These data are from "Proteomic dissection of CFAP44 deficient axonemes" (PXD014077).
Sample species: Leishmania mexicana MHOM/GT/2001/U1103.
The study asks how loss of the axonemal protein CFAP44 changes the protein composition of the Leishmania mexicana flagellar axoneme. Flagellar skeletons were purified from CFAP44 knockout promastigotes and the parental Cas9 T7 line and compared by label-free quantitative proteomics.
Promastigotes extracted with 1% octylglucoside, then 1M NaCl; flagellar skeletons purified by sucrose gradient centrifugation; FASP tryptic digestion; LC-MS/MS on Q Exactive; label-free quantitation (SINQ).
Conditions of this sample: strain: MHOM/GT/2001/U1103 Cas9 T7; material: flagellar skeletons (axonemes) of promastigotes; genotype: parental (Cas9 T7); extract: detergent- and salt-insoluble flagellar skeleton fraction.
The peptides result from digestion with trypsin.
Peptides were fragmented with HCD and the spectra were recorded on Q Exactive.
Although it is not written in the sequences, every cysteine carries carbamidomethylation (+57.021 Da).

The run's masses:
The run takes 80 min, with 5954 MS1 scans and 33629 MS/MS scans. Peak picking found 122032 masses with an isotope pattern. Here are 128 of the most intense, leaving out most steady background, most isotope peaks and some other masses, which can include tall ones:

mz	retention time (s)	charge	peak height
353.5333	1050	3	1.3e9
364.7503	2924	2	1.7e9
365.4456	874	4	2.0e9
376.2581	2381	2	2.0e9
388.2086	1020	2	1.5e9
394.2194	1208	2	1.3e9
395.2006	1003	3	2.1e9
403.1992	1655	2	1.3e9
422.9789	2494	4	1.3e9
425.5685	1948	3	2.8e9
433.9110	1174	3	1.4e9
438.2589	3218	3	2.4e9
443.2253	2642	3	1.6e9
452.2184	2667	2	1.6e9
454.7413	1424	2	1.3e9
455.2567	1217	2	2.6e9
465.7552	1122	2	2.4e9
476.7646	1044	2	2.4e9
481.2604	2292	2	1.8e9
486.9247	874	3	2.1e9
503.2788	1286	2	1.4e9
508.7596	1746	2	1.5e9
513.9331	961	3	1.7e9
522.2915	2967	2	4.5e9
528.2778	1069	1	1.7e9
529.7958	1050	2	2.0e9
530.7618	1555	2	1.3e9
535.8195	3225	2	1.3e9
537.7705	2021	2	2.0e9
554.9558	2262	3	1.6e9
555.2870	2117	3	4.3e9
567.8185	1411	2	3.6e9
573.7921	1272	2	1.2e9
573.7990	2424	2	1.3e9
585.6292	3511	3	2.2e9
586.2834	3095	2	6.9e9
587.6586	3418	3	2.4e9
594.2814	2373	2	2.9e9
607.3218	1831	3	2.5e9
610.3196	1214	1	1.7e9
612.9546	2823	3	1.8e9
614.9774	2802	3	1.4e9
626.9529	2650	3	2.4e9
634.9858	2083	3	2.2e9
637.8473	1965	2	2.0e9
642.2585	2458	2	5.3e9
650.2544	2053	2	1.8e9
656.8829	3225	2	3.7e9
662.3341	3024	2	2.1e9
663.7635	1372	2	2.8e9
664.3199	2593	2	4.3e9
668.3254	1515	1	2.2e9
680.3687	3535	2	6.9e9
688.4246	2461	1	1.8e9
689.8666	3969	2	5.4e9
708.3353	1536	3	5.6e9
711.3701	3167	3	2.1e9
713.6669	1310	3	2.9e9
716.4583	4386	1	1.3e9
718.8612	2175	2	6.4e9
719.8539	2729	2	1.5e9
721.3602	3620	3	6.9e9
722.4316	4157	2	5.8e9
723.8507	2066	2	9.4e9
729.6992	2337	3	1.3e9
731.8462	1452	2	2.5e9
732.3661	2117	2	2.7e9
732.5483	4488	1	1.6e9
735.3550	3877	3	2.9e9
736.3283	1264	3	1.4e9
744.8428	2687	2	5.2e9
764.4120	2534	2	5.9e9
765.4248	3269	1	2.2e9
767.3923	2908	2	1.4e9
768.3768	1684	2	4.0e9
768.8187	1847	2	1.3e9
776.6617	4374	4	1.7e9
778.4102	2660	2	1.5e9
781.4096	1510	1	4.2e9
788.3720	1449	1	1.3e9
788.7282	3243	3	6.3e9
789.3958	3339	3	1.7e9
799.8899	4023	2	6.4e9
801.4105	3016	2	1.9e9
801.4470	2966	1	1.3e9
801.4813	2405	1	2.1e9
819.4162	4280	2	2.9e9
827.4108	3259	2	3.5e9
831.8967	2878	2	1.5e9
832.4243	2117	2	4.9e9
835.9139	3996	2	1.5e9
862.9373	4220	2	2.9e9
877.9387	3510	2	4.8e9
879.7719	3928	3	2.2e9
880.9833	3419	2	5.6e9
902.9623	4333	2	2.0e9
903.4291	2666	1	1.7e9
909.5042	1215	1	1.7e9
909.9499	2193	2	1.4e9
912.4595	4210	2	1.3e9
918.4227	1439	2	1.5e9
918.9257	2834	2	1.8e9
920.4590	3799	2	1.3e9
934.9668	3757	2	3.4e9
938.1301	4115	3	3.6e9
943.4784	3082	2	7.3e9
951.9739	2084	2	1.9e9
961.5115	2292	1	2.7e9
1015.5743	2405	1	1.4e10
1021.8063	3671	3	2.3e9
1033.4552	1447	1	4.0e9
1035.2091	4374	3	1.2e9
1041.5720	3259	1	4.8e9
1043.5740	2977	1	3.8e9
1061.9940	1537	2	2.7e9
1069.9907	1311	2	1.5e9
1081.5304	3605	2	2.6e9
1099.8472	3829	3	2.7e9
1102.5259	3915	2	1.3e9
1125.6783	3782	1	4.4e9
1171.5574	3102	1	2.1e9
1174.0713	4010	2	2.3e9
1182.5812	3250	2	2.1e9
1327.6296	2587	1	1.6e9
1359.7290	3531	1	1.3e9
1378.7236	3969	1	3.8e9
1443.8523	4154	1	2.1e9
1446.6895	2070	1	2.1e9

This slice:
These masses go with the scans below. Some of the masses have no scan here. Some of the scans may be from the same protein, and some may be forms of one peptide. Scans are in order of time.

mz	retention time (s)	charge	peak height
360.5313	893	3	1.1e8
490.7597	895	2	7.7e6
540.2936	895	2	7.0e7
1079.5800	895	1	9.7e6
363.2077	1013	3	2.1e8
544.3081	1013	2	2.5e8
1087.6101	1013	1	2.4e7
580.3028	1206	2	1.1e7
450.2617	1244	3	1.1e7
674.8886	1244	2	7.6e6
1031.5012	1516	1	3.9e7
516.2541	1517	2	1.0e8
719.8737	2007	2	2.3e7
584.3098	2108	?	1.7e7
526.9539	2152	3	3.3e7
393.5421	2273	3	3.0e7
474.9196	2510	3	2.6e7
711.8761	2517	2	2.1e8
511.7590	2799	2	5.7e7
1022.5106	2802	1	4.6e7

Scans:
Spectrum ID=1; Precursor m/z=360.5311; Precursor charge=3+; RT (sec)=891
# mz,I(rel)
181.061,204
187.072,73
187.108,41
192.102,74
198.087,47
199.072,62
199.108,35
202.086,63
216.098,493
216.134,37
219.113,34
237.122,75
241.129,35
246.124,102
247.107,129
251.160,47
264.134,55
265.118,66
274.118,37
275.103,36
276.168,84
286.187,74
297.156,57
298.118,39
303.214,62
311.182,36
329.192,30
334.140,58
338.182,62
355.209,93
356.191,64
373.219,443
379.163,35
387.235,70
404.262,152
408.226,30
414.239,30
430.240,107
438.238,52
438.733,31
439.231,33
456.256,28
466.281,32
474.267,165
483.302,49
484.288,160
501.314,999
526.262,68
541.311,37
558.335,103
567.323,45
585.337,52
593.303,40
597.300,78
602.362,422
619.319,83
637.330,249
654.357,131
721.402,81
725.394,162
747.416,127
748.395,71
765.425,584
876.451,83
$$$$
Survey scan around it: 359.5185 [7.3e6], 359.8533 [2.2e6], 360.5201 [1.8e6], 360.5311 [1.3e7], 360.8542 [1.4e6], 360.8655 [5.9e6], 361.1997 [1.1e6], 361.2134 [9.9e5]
Hits:
1) VSQYTPTRK, good
From: Trichohyalin-plectin-homology domain-containing protein (LMXM_36_4910, E9ATS5)
Explained peaks: 501.314 is y4; 765.425 is y6; 216.098 is internal SQ; 602.362 is y5; 484.288 is y4-NH3; 404.262 is y3; 247.107 is internal YT-H2O; 747.416 is y6-H2O; 355.209 is internal PTR; 876.451 is y7-NH3; 237.122 is internal YT-CO; 286.187 is y2-NH3; 748.395 is y6-NH3; 387.235 is y3-NH3; 265.118 is internal YT; 303.214 is y2; 297.156 is b3-H2O; 585.337 is y5-NH3; 438.238 is y7-H2O^2; 483.302 is y4-H2O; 251.160 is y4^2; 198.087 is internal SQ-H2O; 187.108 is b2; 199.108 is internal TP; 379.163 is internal SQY; 439.231 is y7-NH3^2 iso1; 438.733 is y7-NH3^2; 456.256 is internal TPTR

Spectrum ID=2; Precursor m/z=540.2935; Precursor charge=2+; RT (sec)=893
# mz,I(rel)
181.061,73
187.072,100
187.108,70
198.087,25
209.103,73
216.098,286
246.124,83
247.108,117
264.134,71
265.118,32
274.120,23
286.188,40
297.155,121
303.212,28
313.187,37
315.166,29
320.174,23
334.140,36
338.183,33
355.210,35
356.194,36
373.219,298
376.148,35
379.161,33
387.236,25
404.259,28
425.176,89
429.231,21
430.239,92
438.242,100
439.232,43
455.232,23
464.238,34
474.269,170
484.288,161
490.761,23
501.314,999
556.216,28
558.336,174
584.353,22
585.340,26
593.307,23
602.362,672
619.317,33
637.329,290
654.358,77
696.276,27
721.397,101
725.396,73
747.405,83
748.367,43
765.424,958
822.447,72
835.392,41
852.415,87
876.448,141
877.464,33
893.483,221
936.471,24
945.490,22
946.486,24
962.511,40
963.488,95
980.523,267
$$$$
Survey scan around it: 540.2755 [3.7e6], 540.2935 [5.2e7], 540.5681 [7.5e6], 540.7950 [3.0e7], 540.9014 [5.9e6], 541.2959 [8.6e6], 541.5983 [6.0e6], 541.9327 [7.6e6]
Same neutral mass as scan 1, at another charge and at about the same time. Recurring here: that scan's b2, y2, y3, y4, y5 and y6.
Hits:
1) VSQYTPTRK, good
From: Trichohyalin-plectin-homology domain-containing protein (LMXM_36_4910, E9ATS5)
Explained peaks: 501.314 is y4; 765.424 is y6; 602.362 is y5; 216.098 is internal SQ; 980.523 is y8; 893.483 is y7; 484.288 is y4-NH3; 297.155 is b3-H2O; 247.108 is internal YT-H2O; 438.242 is y7-H2O^2; 963.488 is y8-NH3; 187.108 is b2; 286.188 is y2-NH3; 962.511 is y8-H2O; 355.210 is internal PTR; 379.161 is internal SQY; 265.118 is internal YT; 315.166 is b3; 404.259 is y3; 303.212 is y2; 585.340 is y5-NH3; 387.236 is y3-NH3; 198.087 is internal SQ-H2O; 490.761 is y8^2; 584.353 is y5-H2O

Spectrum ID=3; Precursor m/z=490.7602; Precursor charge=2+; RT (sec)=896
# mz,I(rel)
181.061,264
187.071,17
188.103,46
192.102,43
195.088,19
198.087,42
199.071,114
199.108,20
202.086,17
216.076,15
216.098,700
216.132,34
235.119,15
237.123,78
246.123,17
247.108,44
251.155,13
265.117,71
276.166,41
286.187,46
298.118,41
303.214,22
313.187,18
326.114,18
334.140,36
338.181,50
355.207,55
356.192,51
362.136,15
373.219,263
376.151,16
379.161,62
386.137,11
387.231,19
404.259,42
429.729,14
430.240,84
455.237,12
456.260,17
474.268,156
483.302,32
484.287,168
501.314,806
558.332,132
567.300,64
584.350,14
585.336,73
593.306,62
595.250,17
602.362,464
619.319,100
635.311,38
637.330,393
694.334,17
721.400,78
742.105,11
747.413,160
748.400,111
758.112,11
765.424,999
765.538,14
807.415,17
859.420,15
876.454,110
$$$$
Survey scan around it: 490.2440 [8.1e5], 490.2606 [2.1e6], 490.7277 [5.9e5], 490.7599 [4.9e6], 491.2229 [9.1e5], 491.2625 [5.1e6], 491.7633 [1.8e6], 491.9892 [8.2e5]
Compared with scan 1, the neutral mass is about 99.07 Da lighter. The two peak together, so the shorter may have broken off the longer in the ion source. Recurring here: scan 1's y2, y3, y4, y5 and y6.
Hits:
1) SQYTPTRK, firm
From: Trichohyalin-plectin-homology domain-containing protein (LMXM_36_4910, E9ATS5)
Explained peaks: 765.424 is y6; 501.314 is y4; 216.098 is b2; 602.362 is y5; 484.287 is y4-NH3; 747.413 is y6-H2O; 199.071 is b2-NH3; 748.400 is y6-NH3; 876.454 is y7-NH3; 237.123 is internal YT-CO; 585.336 is y5-NH3; 265.117 is internal YT; 379.161 is b3; 355.207 is internal PTR; 286.187 is y2-NH3; 188.103 is a2; 247.108 is internal YT-H2O; 404.259 is y3; 198.087 is b2-H2O; 483.302 is y4-H2O; 303.214 is y2; 199.108 is internal TP; 387.231 is y3-NH3; 456.260 is internal TPTR; 362.136 is b3-NH3; 584.350 is y5-H2O

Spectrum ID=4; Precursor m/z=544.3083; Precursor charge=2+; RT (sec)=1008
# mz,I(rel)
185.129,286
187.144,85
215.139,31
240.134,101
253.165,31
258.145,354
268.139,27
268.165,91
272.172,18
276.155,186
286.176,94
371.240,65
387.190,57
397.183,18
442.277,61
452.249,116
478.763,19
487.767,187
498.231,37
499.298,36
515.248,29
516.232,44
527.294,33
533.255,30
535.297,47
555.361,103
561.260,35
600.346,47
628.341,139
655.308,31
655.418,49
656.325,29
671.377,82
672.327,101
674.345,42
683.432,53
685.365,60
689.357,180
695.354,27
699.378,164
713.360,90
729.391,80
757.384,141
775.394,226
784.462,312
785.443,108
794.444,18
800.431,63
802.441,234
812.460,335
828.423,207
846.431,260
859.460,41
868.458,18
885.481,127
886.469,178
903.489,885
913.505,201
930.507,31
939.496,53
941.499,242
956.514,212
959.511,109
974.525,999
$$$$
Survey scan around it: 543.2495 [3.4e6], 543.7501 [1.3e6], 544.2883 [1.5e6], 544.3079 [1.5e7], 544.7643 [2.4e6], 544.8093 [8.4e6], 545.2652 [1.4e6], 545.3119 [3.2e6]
Hits:
1) IATIRQEEK, firm
From: Trichohyalin-plectin-homology domain-containing protein (LMXM_36_4910, E9ATS5)
Explained peaks: 974.525 is y8; 903.489 is y7; 258.145 is y2-H2O; 812.460 is b7; 784.462 is a7; 185.129 is b2; 941.499 is b8; 802.441 is y6; 956.514 is y8-H2O; 913.505 is a8; 487.767 is y8^2; 276.155 is y2; 689.357 is y5; 886.469 is y7-NH3; 885.481 is y7-H2O; 452.249 is y7^2; 555.361 is b5; 672.327 is y5-NH3; 286.176 is b3; 268.165 is b3-H2O; 187.144 is internal TI-CO; 371.240 is internal TIR; 442.277 is internal ATIR; 387.190 is y3-H2O; 516.232 is y4-NH3; 499.298 is internal TIRQ; 527.294 is internal IRQE; 215.139 is internal TI; 533.255 is y4; 515.248 is y4-H2O; 478.763 is y8-H2O^2; 794.444 is b7-H2O

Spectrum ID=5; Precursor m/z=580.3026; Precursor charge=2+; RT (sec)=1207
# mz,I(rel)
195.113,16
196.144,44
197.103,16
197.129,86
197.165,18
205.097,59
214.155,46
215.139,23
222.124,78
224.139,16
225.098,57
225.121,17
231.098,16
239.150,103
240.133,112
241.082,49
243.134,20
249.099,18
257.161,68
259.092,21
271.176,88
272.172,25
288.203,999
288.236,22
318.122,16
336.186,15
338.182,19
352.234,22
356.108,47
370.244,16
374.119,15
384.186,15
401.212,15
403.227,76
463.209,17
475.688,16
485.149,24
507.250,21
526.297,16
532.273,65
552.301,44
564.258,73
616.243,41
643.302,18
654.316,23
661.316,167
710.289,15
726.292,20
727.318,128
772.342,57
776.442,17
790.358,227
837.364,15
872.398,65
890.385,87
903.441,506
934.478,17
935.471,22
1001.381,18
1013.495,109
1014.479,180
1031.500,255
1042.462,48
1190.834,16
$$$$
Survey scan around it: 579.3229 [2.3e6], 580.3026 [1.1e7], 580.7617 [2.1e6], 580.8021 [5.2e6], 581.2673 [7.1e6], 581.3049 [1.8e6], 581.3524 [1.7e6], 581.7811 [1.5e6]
Hits:
1) KQLEEEDLR, firm
From: Trichohyalin-plectin-homology domain-containing protein (LMXM_36_4910, E9ATS5)
Explained peaks: 288.203 is y2; 903.441 is y7; 1031.500 is y8; 790.358 is y6; 1014.479 is y8-NH3; 661.316 is y5; 240.133 is b2-NH3; 1013.495 is y8-H2O; 239.150 is b2-H2O; 271.176 is y2-NH3; 403.227 is y3; 257.161 is b2; 532.273 is y4; 872.398 is b7; 772.342 is y6-H2O; 241.082 is internal EE-H2O; 356.108 is internal EED-H2O; 215.139 is internal LE-CO; 352.234 is b3-H2O; 507.250 is y8-H2O^2; 259.092 is internal EE; 243.134 is internal LE; 643.302 is y5-H2O; 225.121 is internal LE-H2O; 231.098 is internal EE-CO; 370.244 is b3; 374.119 is internal EED

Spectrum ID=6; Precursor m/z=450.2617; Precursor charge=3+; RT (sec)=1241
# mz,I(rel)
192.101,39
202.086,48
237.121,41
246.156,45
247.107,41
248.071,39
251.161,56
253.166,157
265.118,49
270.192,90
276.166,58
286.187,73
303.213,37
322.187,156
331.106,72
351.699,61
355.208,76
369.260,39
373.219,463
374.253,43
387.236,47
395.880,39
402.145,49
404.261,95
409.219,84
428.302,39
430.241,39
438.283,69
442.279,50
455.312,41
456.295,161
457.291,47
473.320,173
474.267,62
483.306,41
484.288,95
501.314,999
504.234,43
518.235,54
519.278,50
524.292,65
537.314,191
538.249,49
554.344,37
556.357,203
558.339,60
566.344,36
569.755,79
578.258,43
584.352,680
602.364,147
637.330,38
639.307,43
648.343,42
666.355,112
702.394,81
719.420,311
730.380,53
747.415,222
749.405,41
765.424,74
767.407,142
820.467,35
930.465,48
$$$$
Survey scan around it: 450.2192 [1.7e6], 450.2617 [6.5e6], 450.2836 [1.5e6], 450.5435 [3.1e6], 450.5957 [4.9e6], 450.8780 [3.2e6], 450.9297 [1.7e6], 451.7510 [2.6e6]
Compared with scan 2, the neutral mass is about 269.19 Da heavier. The peaks in common include scan 2's y2, y3, y4, y5 and y6. Shifted by that mass: that scan's b2 to 456.295 (b4 here), b3 to 584.352 (b5 here).
Hits:
1) LRVSQYTPTRK, firm
From: Trichohyalin-plectin-homology domain-containing protein (LMXM_36_4910, E9ATS5)
Explained peaks: 501.314 is y4; 584.352 is b5; 719.420 is a6; 747.415 is b6; 556.357 is a5; 456.295 is b4; 253.166 is b2-NH3; 602.364 is y5; 484.288 is y4-NH3; 404.261 is y3; 270.192 is b2; 355.208 is internal PTR; 765.424 is y6; 286.187 is y2-NH3; 438.283 is b4-H2O; 251.161 is y4^2; 265.118 is internal YT; 387.236 is y3-NH3; 483.306 is y4-H2O; 237.121 is internal YT-CO; 247.107 is internal YT-H2O; 369.260 is b3; 303.213 is y2; 566.344 is b5-H2O
Likely also present: CSTAYTEYARK/3 at m/z 450.54, with 248.071 is b2; 374.253 is y3; 537.314 is y4; 666.355 is y5; 767.407 is y6; 930.465 is y7

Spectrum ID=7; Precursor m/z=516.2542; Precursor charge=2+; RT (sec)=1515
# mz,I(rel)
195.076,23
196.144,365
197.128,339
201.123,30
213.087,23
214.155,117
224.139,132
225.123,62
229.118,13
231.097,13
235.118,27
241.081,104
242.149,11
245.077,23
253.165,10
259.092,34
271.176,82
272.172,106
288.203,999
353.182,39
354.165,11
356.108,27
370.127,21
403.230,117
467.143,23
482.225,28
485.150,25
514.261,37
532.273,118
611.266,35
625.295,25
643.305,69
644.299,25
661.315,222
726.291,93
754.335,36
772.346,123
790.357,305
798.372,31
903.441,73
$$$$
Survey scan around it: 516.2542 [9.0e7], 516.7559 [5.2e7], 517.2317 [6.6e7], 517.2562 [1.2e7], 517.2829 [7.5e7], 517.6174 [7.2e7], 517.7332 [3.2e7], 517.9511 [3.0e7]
Relative to scan 5, the neutral mass is about 128.10 Da lighter. Shared peaks include that scan's y2, y3, y4, y5, y6 and y7. Shifted by that mass: that scan's b3 to 242.149 (b2 here).
Hits:
1) QLEEEDLR, firm
From: Trichohyalin-plectin-homology domain-containing protein (LMXM_36_4910, E9ATS5)
Explained peaks: 288.203 is y2; 790.357 is y6; 661.315 is y5; 224.139 is b2-H2O; 772.346 is y6-H2O; 532.273 is y4; 214.155 is a2; 403.230 is y3; 241.081 is internal EE-H2O; 726.291 is b6-H2O; 271.176 is y2-NH3; 903.441 is y7; 643.305 is y5-H2O; 225.123 is b2-NH3; 353.182 is b3-H2O; 514.261 is y4-H2O; 611.266 is b5-H2O; 259.092 is internal EE; 201.123 is internal DL-CO; 482.225 is b4-H2O; 245.077 is internal ED; 229.118 is internal DL; 231.097 is internal EE-CO; 354.165 is b3-NH3; 242.149 is b2

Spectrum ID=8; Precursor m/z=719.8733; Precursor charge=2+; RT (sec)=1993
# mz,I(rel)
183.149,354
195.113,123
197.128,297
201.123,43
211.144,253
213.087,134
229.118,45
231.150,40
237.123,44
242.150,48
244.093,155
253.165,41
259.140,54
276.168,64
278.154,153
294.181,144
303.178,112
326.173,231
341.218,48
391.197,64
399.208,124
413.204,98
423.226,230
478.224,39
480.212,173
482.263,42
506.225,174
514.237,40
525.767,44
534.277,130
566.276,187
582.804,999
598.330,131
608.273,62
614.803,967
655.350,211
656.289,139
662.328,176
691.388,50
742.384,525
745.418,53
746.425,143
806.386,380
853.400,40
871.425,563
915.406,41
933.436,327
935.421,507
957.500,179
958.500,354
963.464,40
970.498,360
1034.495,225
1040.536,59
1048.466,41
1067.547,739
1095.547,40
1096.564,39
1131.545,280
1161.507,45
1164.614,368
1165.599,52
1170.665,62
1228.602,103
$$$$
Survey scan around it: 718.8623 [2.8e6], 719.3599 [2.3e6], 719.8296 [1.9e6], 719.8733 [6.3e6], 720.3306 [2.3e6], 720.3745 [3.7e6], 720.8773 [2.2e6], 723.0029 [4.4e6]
Hits:
1) PLPPVESGPAAM(+15.99)TR, firm
From: Trichohyalin-plectin-homology domain-containing protein (LMXM_36_4910, E9ATS5)
Explained peaks: 582.804 is y12-CH4SO^2; 614.803 is y12^2; 1067.547 is y11-CH4SO; 871.425 is y9-CH4SO; 742.384 is y8-CH4SO; 935.421 is y9; 806.386 is y8; 970.498 is y10-CH4SO; 183.149 is a2; 1131.545 is y11; 211.144 is b2; 326.173 is internal PVE; 423.226 is internal PPVE; 1034.495 is y10; 655.350 is y7-CH4SO; 566.276 is y11^2; 662.328 is y6; 294.181 is internal PPV; 598.330 is y6-CH4SO; 534.277 is y11-CH4SO^2; 1228.602 is y12; 413.204 is internal PVES; 276.168 is y2; 259.140 is y2-NH3
Likely also present: KFDDPDLQSDMK/2 at m/z 719.83, with 278.154 is y2; 391.197 is b3; 480.212 is y4; 506.225 is b4; 608.273 is y5; 933.436 is y8; 1048.466 is y9; 1161.507 is b10

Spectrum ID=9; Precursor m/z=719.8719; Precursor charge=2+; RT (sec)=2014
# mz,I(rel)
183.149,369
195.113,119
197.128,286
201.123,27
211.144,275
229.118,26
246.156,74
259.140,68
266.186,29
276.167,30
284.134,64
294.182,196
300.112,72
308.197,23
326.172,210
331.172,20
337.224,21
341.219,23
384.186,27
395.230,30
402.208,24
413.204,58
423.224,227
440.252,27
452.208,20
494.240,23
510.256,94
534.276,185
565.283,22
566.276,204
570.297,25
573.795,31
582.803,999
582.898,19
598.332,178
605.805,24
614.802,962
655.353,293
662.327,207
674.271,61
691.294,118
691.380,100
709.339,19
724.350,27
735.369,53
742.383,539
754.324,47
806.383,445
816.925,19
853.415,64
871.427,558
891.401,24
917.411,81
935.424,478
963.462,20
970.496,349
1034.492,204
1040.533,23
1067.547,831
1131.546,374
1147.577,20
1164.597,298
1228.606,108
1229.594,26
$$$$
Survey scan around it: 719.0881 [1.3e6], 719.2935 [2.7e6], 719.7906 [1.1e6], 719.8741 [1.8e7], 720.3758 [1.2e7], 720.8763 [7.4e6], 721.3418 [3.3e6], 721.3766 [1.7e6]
The same precursor as scan 8 and at about the same time. Shared peaks include that scan's y6, y8, y9, y10, y11, y11^2, y12 and y12^2.
Hits:
1) PLPPVESGPAAM(+15.99)TR, firm
From: Trichohyalin-plectin-homology domain-containing protein (LMXM_36_4910, E9ATS5)
Explained peaks: 582.803 is y12-CH4SO^2; 614.802 is y12^2; 1067.547 is y11-CH4SO; 871.427 is y9-CH4SO; 742.383 is y8-CH4SO; 935.424 is y9; 806.383 is y8; 1131.546 is y11; 183.149 is a2; 970.496 is y10-CH4SO; 1164.597 is y12-CH4SO; 655.353 is y7-CH4SO; 211.144 is b2; 423.224 is internal PPVE; 326.172 is internal PVE; 662.327 is y6; 566.276 is y11^2; 1034.492 is y10; 294.182 is internal PPV; 534.276 is y11-CH4SO^2; 598.332 is y6-CH4SO; 1228.606 is y12; 510.256 is internal PPVES; 917.411 is y9-H2O; 259.140 is y2-NH3; 413.204 is internal PVES; 276.167 is y2; 494.240 is y4; 308.197 is b3

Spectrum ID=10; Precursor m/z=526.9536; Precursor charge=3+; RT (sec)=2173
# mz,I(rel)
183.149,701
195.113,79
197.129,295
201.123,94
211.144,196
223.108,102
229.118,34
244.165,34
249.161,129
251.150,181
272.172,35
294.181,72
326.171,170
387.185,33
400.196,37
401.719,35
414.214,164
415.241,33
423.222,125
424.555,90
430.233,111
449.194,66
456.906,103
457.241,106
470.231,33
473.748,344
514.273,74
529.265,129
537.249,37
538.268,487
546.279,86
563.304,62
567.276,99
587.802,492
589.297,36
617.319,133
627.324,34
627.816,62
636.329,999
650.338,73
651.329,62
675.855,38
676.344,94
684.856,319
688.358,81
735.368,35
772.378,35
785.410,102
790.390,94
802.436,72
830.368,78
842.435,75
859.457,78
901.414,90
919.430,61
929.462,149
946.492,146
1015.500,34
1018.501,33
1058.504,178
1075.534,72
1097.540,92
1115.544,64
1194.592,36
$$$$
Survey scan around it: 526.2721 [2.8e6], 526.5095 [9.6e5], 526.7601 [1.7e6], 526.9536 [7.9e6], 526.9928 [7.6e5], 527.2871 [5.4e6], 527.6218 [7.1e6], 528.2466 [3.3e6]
Compared with scan 8, this peptide measures about 140.11 Da heavier. Recurring here: that scan's b2. Moved by the same mass, divided by the ion's charge: scan 8's y6 to 802.436 (y7 here), y8 to 946.492 (y9 here), y9 to 1075.534 (y10 here), y11^2 to 636.329 (y12^2 here), y12^2 to 684.856 (y13^2 here).
Hits:
1) PLPPVESGPAAMTRR, firm
From: Trichohyalin-plectin-homology domain-containing protein (LMXM_36_4910, E9ATS5)
Explained peaks: 636.329 is y12^2; 183.149 is a2; 587.802 is y11^2; 538.268 is y10^2; 473.748 is y9^2; 684.856 is y13^2; 197.129 is internal PV; 211.144 is b2; 1058.504 is y10-NH3; 326.171 is internal PVE; 929.462 is y9-NH3; 946.492 is y9; 617.319 is y5-NH3; 529.265 is y10-H2O^2; 423.222 is internal PPVE; 430.233 is y8^2; 457.241 is y13^3 iso1; 456.906 is y13^3; 785.410 is y7-NH3; 567.276 is internal PPVESG; 201.123 is internal VE-CO; 676.344 is y13-NH3^2; 424.555 is y12^3; 546.279 is y4-NH3; 688.358 is y6-NH3; 195.113 is internal PP; 859.457 is y8; 842.435 is y8-NH3; 802.436 is y7; 294.181 is internal PPV; 1075.534 is y10; 627.816 is y12-NH3^2; 563.304 is y4; 675.855 is y13-H2O^2; 401.719 is y7^2; 229.118 is internal VE; 627.324 is y12-H2O^2; 415.241 is y3-NH3

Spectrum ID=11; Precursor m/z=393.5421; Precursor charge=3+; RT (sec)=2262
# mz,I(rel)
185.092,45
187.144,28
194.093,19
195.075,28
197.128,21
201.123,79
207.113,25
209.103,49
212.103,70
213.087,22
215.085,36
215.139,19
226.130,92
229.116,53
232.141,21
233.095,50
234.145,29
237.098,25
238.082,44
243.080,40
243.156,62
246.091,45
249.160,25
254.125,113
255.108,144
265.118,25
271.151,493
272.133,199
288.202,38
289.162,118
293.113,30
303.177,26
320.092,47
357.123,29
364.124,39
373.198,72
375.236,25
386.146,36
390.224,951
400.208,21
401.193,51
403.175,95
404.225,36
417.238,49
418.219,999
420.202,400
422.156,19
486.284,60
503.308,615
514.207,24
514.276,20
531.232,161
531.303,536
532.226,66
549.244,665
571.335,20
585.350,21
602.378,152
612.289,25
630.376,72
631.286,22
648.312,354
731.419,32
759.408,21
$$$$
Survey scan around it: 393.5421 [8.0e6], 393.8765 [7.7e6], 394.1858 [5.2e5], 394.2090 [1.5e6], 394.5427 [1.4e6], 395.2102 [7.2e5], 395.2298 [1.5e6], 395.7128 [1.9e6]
Hits:
1) RNFLVEMNR, firm
From: Trichohyalin-plectin-homology domain-containing protein (LMXM_36_4910, E9ATS5)
Explained peaks: 418.219 is b3; 390.224 is a3; 549.244 is y4; 503.308 is a4; 531.303 is b4; 271.151 is b2; 420.202 is y3; 648.312 is y5; 272.133 is y2-NH3; 531.232 is y4-H2O; 602.378 is a5; 289.162 is y2; 254.125 is b2-NH3; 403.175 is y3-NH3; 201.123 is internal VE-CO; 630.376 is b5; 243.156 is a2; 229.116 is internal VE; 401.193 is b3-NH3; 246.091 is internal MN; 731.419 is a6; 631.286 is y5-NH3; 759.408 is b6; 400.208 is b3-H2O; 514.276 is b4-NH3

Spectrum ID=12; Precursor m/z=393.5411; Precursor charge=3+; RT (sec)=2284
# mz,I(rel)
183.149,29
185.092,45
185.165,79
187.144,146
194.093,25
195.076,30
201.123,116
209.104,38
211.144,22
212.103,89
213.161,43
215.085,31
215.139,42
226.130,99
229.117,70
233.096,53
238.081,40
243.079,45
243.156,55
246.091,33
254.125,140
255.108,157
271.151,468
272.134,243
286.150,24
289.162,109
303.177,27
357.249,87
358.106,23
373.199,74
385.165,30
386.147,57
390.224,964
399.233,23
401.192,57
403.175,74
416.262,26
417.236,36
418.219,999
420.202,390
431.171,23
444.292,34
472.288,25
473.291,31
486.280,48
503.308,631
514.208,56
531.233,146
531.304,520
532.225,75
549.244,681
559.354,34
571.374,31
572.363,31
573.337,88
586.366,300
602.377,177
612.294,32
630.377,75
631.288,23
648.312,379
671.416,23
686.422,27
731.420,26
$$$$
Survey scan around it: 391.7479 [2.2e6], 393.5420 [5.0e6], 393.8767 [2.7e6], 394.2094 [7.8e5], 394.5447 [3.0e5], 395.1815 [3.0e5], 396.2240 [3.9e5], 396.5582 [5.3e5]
Same precursor as scan 11 and at about the same time. Recurring here: that scan's b2, b3, b4, b5, y2, y3, y4 and y5.
Hits:
1) RNFLVEMNR, firm
From: Trichohyalin-plectin-homology domain-containing protein (LMXM_36_4910, E9ATS5)
Explained peaks: 418.219 is b3; 390.224 is a3; 549.244 is y4; 503.308 is a4; 531.304 is b4; 271.151 is b2; 420.202 is y3; 648.312 is y5; 272.134 is y2-NH3; 602.377 is a5; 531.233 is y4-H2O; 254.125 is b2-NH3; 201.123 is internal VE-CO; 289.162 is y2; 185.165 is internal LV-CO; 630.377 is b5; 403.175 is y3-NH3; 229.117 is internal VE; 401.192 is b3-NH3; 243.156 is a2; 213.161 is internal LV; 246.091 is internal MN; 631.288 is y5-NH3

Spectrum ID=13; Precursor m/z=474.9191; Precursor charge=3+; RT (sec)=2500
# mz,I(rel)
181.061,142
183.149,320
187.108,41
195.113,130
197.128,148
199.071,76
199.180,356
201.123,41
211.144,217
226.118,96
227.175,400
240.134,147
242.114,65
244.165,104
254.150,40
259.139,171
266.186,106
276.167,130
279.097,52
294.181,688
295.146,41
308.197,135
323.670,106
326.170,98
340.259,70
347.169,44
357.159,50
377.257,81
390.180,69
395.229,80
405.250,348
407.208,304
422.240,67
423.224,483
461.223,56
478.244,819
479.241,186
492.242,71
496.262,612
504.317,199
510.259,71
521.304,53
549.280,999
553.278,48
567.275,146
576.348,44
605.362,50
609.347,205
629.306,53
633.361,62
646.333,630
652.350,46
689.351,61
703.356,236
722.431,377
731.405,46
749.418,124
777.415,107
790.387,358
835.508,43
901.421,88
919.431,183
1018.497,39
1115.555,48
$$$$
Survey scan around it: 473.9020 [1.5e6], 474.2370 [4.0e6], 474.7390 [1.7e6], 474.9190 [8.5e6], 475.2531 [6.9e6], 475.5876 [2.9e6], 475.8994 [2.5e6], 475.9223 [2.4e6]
Relative to scan 9, the neutral mass is about 15.99 Da lighter. Recurring here: scan 9's b2, b3 and y2. Shifted by that mass: that scan's y4 to 478.244, y6 to 646.333, y8 to 790.387, y9 to 919.431, y10 to 1018.497.
Hits:
1) PLPPVESGPAAMTR, firm
From: Trichohyalin-plectin-homology domain-containing protein (LMXM_36_4910, E9ATS5)
Explained peaks: 549.280 is y5; 478.244 is y4; 294.181 is internal PPV; 646.333 is y6; 423.224 is internal PPVE; 790.387 is y8; 405.250 is b4; 183.149 is a2; 407.208 is y3; 703.356 is y7; 211.144 is b2; 504.317 is b5; 919.431 is y9; 259.139 is y2-NH3; 197.128 is internal PV; 240.134 is internal PAA; 567.275 is internal PPVESG; 308.197 is b3; 276.167 is y2; 195.113 is internal PP; 749.418 is a8; 777.415 is b8; 323.670 is y6^2; 326.170 is internal PVE; 226.118 is internal GPA; 901.421 is y9-H2O; 377.257 is a4; 510.259 is internal PPVES; 390.180 is y3-NH3; 242.114 is internal SGP; 633.361 is b6; 629.306 is y6-NH3; 605.362 is a6; 1115.555 is y11; 1018.497 is y10
Likely also present: LLLLPSHR/2 at m/z 474.80, with 227.175 is b2; 340.259 is b3; 496.262 is y4; 609.347 is y5; 722.431 is y6

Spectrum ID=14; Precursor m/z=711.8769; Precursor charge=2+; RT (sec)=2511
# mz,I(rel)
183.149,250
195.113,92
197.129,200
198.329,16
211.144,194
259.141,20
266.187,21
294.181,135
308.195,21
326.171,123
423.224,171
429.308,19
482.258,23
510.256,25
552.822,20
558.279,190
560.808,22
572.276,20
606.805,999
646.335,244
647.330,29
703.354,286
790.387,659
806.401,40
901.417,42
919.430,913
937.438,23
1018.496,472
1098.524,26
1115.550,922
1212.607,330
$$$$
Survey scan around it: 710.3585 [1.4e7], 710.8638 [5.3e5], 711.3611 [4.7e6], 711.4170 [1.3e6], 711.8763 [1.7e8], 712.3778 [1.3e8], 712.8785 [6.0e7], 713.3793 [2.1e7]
The same neutral mass as scan 13, in a different charge state and at about the same time. The peaks in common include that scan's b2, b3, y6, y7, y8, y9, y10 and y11.
Hits:
1) PLPPVESGPAAMTR, firm
From: Trichohyalin-plectin-homology domain-containing protein (LMXM_36_4910, E9ATS5)
Explained peaks: 606.805 is y12^2; 1115.550 is y11; 919.430 is y9; 790.387 is y8; 1018.496 is y10; 1212.607 is y12; 703.354 is y7; 183.149 is a2; 646.335 is y6; 197.129 is internal PV; 211.144 is b2; 558.279 is y11^2; 423.224 is internal PPVE; 294.181 is internal PPV; 326.171 is internal PVE; 195.113 is internal PP; 901.417 is y9-H2O; 1098.524 is y11-NH3; 510.256 is internal PPVES; 308.195 is b3; 259.141 is y2-NH3

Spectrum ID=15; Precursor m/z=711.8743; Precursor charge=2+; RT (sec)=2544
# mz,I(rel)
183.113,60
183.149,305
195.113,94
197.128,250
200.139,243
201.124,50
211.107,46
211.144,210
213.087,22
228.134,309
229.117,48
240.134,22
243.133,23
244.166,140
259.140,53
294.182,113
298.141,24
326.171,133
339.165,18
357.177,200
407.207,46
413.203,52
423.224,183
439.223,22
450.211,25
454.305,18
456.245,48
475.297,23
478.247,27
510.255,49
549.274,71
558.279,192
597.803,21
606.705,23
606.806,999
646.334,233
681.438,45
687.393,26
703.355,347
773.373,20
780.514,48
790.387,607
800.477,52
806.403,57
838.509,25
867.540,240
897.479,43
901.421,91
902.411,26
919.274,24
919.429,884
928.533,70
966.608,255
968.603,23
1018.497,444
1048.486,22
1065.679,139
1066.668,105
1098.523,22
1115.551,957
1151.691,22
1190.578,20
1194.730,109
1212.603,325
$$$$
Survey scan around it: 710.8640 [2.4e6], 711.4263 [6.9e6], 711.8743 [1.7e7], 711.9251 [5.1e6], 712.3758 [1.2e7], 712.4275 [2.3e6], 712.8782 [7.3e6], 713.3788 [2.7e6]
The same neutral mass as scan 13, in a different charge state. The peaks in common include scan 13's y3, y4, y6, y7, y8, y9, y10 and y11.
Hits:
1) PLPPVESGPAAMTR, firm
From: Trichohyalin-plectin-homology domain-containing protein (LMXM_36_4910, E9ATS5)
Explained peaks: 606.806 is y12^2; 1115.551 is y11; 919.429 is y9; 790.387 is y8; 1018.497 is y10; 703.355 is y7; 1212.603 is y12; 183.149 is a2; 197.128 is internal PV; 646.334 is y6; 211.144 is b2; 558.279 is y11^2; 423.224 is internal PPVE; 326.171 is internal PVE; 294.182 is internal PPV; 195.113 is internal PP; 901.421 is y9-H2O; 259.140 is y2-NH3; 413.203 is internal PVES; 201.124 is internal VE-CO; 510.255 is internal PPVES; 229.117 is internal VE; 407.207 is y3; 211.107 is internal VE-H2O; 478.247 is y4; 902.411 is y9-NH3; 240.134 is internal PAA; 1098.523 is y11-NH3; 597.803 is y12-H2O^2
Likely also present: NLEVVSVARPLPK/2 at m/z 711.43, with 228.134 is b2; 244.166 is y2; 357.177 is b3; 454.305 is y4; 456.245 is b4; 681.438 is y6; 867.540 is y8; 966.608 is y9; 1065.679 is y10

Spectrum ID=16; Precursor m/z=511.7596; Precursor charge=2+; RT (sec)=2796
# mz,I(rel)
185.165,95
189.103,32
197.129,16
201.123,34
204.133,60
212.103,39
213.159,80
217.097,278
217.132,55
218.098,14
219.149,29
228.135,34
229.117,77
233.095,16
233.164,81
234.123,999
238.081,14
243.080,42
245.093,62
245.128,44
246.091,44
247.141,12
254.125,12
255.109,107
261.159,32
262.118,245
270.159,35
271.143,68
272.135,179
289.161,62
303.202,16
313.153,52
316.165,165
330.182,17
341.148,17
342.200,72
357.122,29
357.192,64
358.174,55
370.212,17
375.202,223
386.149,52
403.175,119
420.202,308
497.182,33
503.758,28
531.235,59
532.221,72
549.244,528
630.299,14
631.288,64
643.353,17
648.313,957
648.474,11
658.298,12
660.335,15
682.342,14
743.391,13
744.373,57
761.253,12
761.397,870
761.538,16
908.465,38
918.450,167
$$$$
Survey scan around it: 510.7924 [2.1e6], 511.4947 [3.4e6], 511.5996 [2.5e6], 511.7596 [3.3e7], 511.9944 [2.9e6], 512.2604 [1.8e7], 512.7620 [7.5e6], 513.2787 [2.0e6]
Compared with scan 12, the neutral mass is about 156.10 Da lighter. Recurring here: scan 12's y2, y3, y4 and y5. Shifted by that mass: that scan's b3 to 262.118 (b2 here), b4 to 375.202 (b3 here).
Hits:
1) NFLVEMNR, firm
From: Trichohyalin-plectin-homology domain-containing protein (LMXM_36_4910, E9ATS5)
Explained peaks: 234.123 is a2; 648.313 is y5; 761.397 is y6; 549.244 is y4; 420.202 is y3; 262.118 is b2; 375.202 is b3; 272.135 is y2-NH3; 403.175 is y3-NH3; 185.165 is internal LV-CO; 233.164 is internal FL-CO; 213.159 is internal LV; 229.117 is internal VE; 532.221 is y4-NH3; 342.200 is internal LVE; 631.288 is y5-NH3; 357.192 is b3-H2O; 289.161 is y2; 245.093 is b2-NH3; 531.235 is y4-H2O; 744.373 is y6-NH3; 358.174 is b3-NH3; 246.091 is internal MN; 908.465 is y7; 201.123 is internal VE-CO; 261.159 is internal FL; 630.299 is y5-H2O; 218.098 is internal MN-CO; 743.391 is y6-H2O

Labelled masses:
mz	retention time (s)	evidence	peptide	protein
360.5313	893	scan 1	VSQYTPTRK	Trichohyalin-plectin-homology domain-containing protein (E9ATS5)
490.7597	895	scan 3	SQYTPTRK	Trichohyalin-plectin-homology domain-containing protein (E9ATS5)
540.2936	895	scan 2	VSQYTPTRK	Trichohyalin-plectin-homology domain-containing protein (E9ATS5)
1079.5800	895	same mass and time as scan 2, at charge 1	VSQYTPTRK	Trichohyalin-plectin-homology domain-containing protein (E9ATS5)
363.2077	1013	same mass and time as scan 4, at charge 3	IATIRQEEK	Trichohyalin-plectin-homology domain-containing protein (E9ATS5)
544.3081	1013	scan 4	IATIRQEEK	Trichohyalin-plectin-homology domain-containing protein (E9ATS5)
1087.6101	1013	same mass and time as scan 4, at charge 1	IATIRQEEK	Trichohyalin-plectin-homology domain-containing protein (E9ATS5)
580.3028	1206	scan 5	KQLEEEDLR	Trichohyalin-plectin-homology domain-containing protein (E9ATS5)
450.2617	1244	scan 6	LRVSQYTPTRK	Trichohyalin-plectin-homology domain-containing protein (E9ATS5)
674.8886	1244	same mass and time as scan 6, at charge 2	LRVSQYTPTRK	Trichohyalin-plectin-homology domain-containing protein (E9ATS5)
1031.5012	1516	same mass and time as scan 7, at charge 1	QLEEEDLR	Trichohyalin-plectin-homology domain-containing protein (E9ATS5)
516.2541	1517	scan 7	QLEEEDLR	Trichohyalin-plectin-homology domain-containing protein (E9ATS5)
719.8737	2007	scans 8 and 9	PLPPVESGPAAM(+15.99)TR	Trichohyalin-plectin-homology domain-containing protein (E9ATS5)
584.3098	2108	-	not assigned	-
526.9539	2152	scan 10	PLPPVESGPAAMTRR	Trichohyalin-plectin-homology domain-containing protein (E9ATS5)
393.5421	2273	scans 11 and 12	RNFLVEMNR	Trichohyalin-plectin-homology domain-containing protein (E9ATS5)
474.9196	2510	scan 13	PLPPVESGPAAMTR	Trichohyalin-plectin-homology domain-containing protein (E9ATS5)
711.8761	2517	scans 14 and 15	PLPPVESGPAAMTR	Trichohyalin-plectin-homology domain-containing protein (E9ATS5)
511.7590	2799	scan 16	NFLVEMNR	Trichohyalin-plectin-homology domain-containing protein (E9ATS5)
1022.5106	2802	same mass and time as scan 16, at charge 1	NFLVEMNR	Trichohyalin-plectin-homology domain-containing protein (E9ATS5)

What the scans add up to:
- Scans 1, 2, 3, 4, 5, 6, 7, 8, 9, 10, 11, 12, 13, 14, 15 and 16: 10 peptides of Trichohyalin-plectin-homology domain-containing protein (LMXM_36_4910, E9ATS5). These scans cover residues 2-52 of its 360 residues.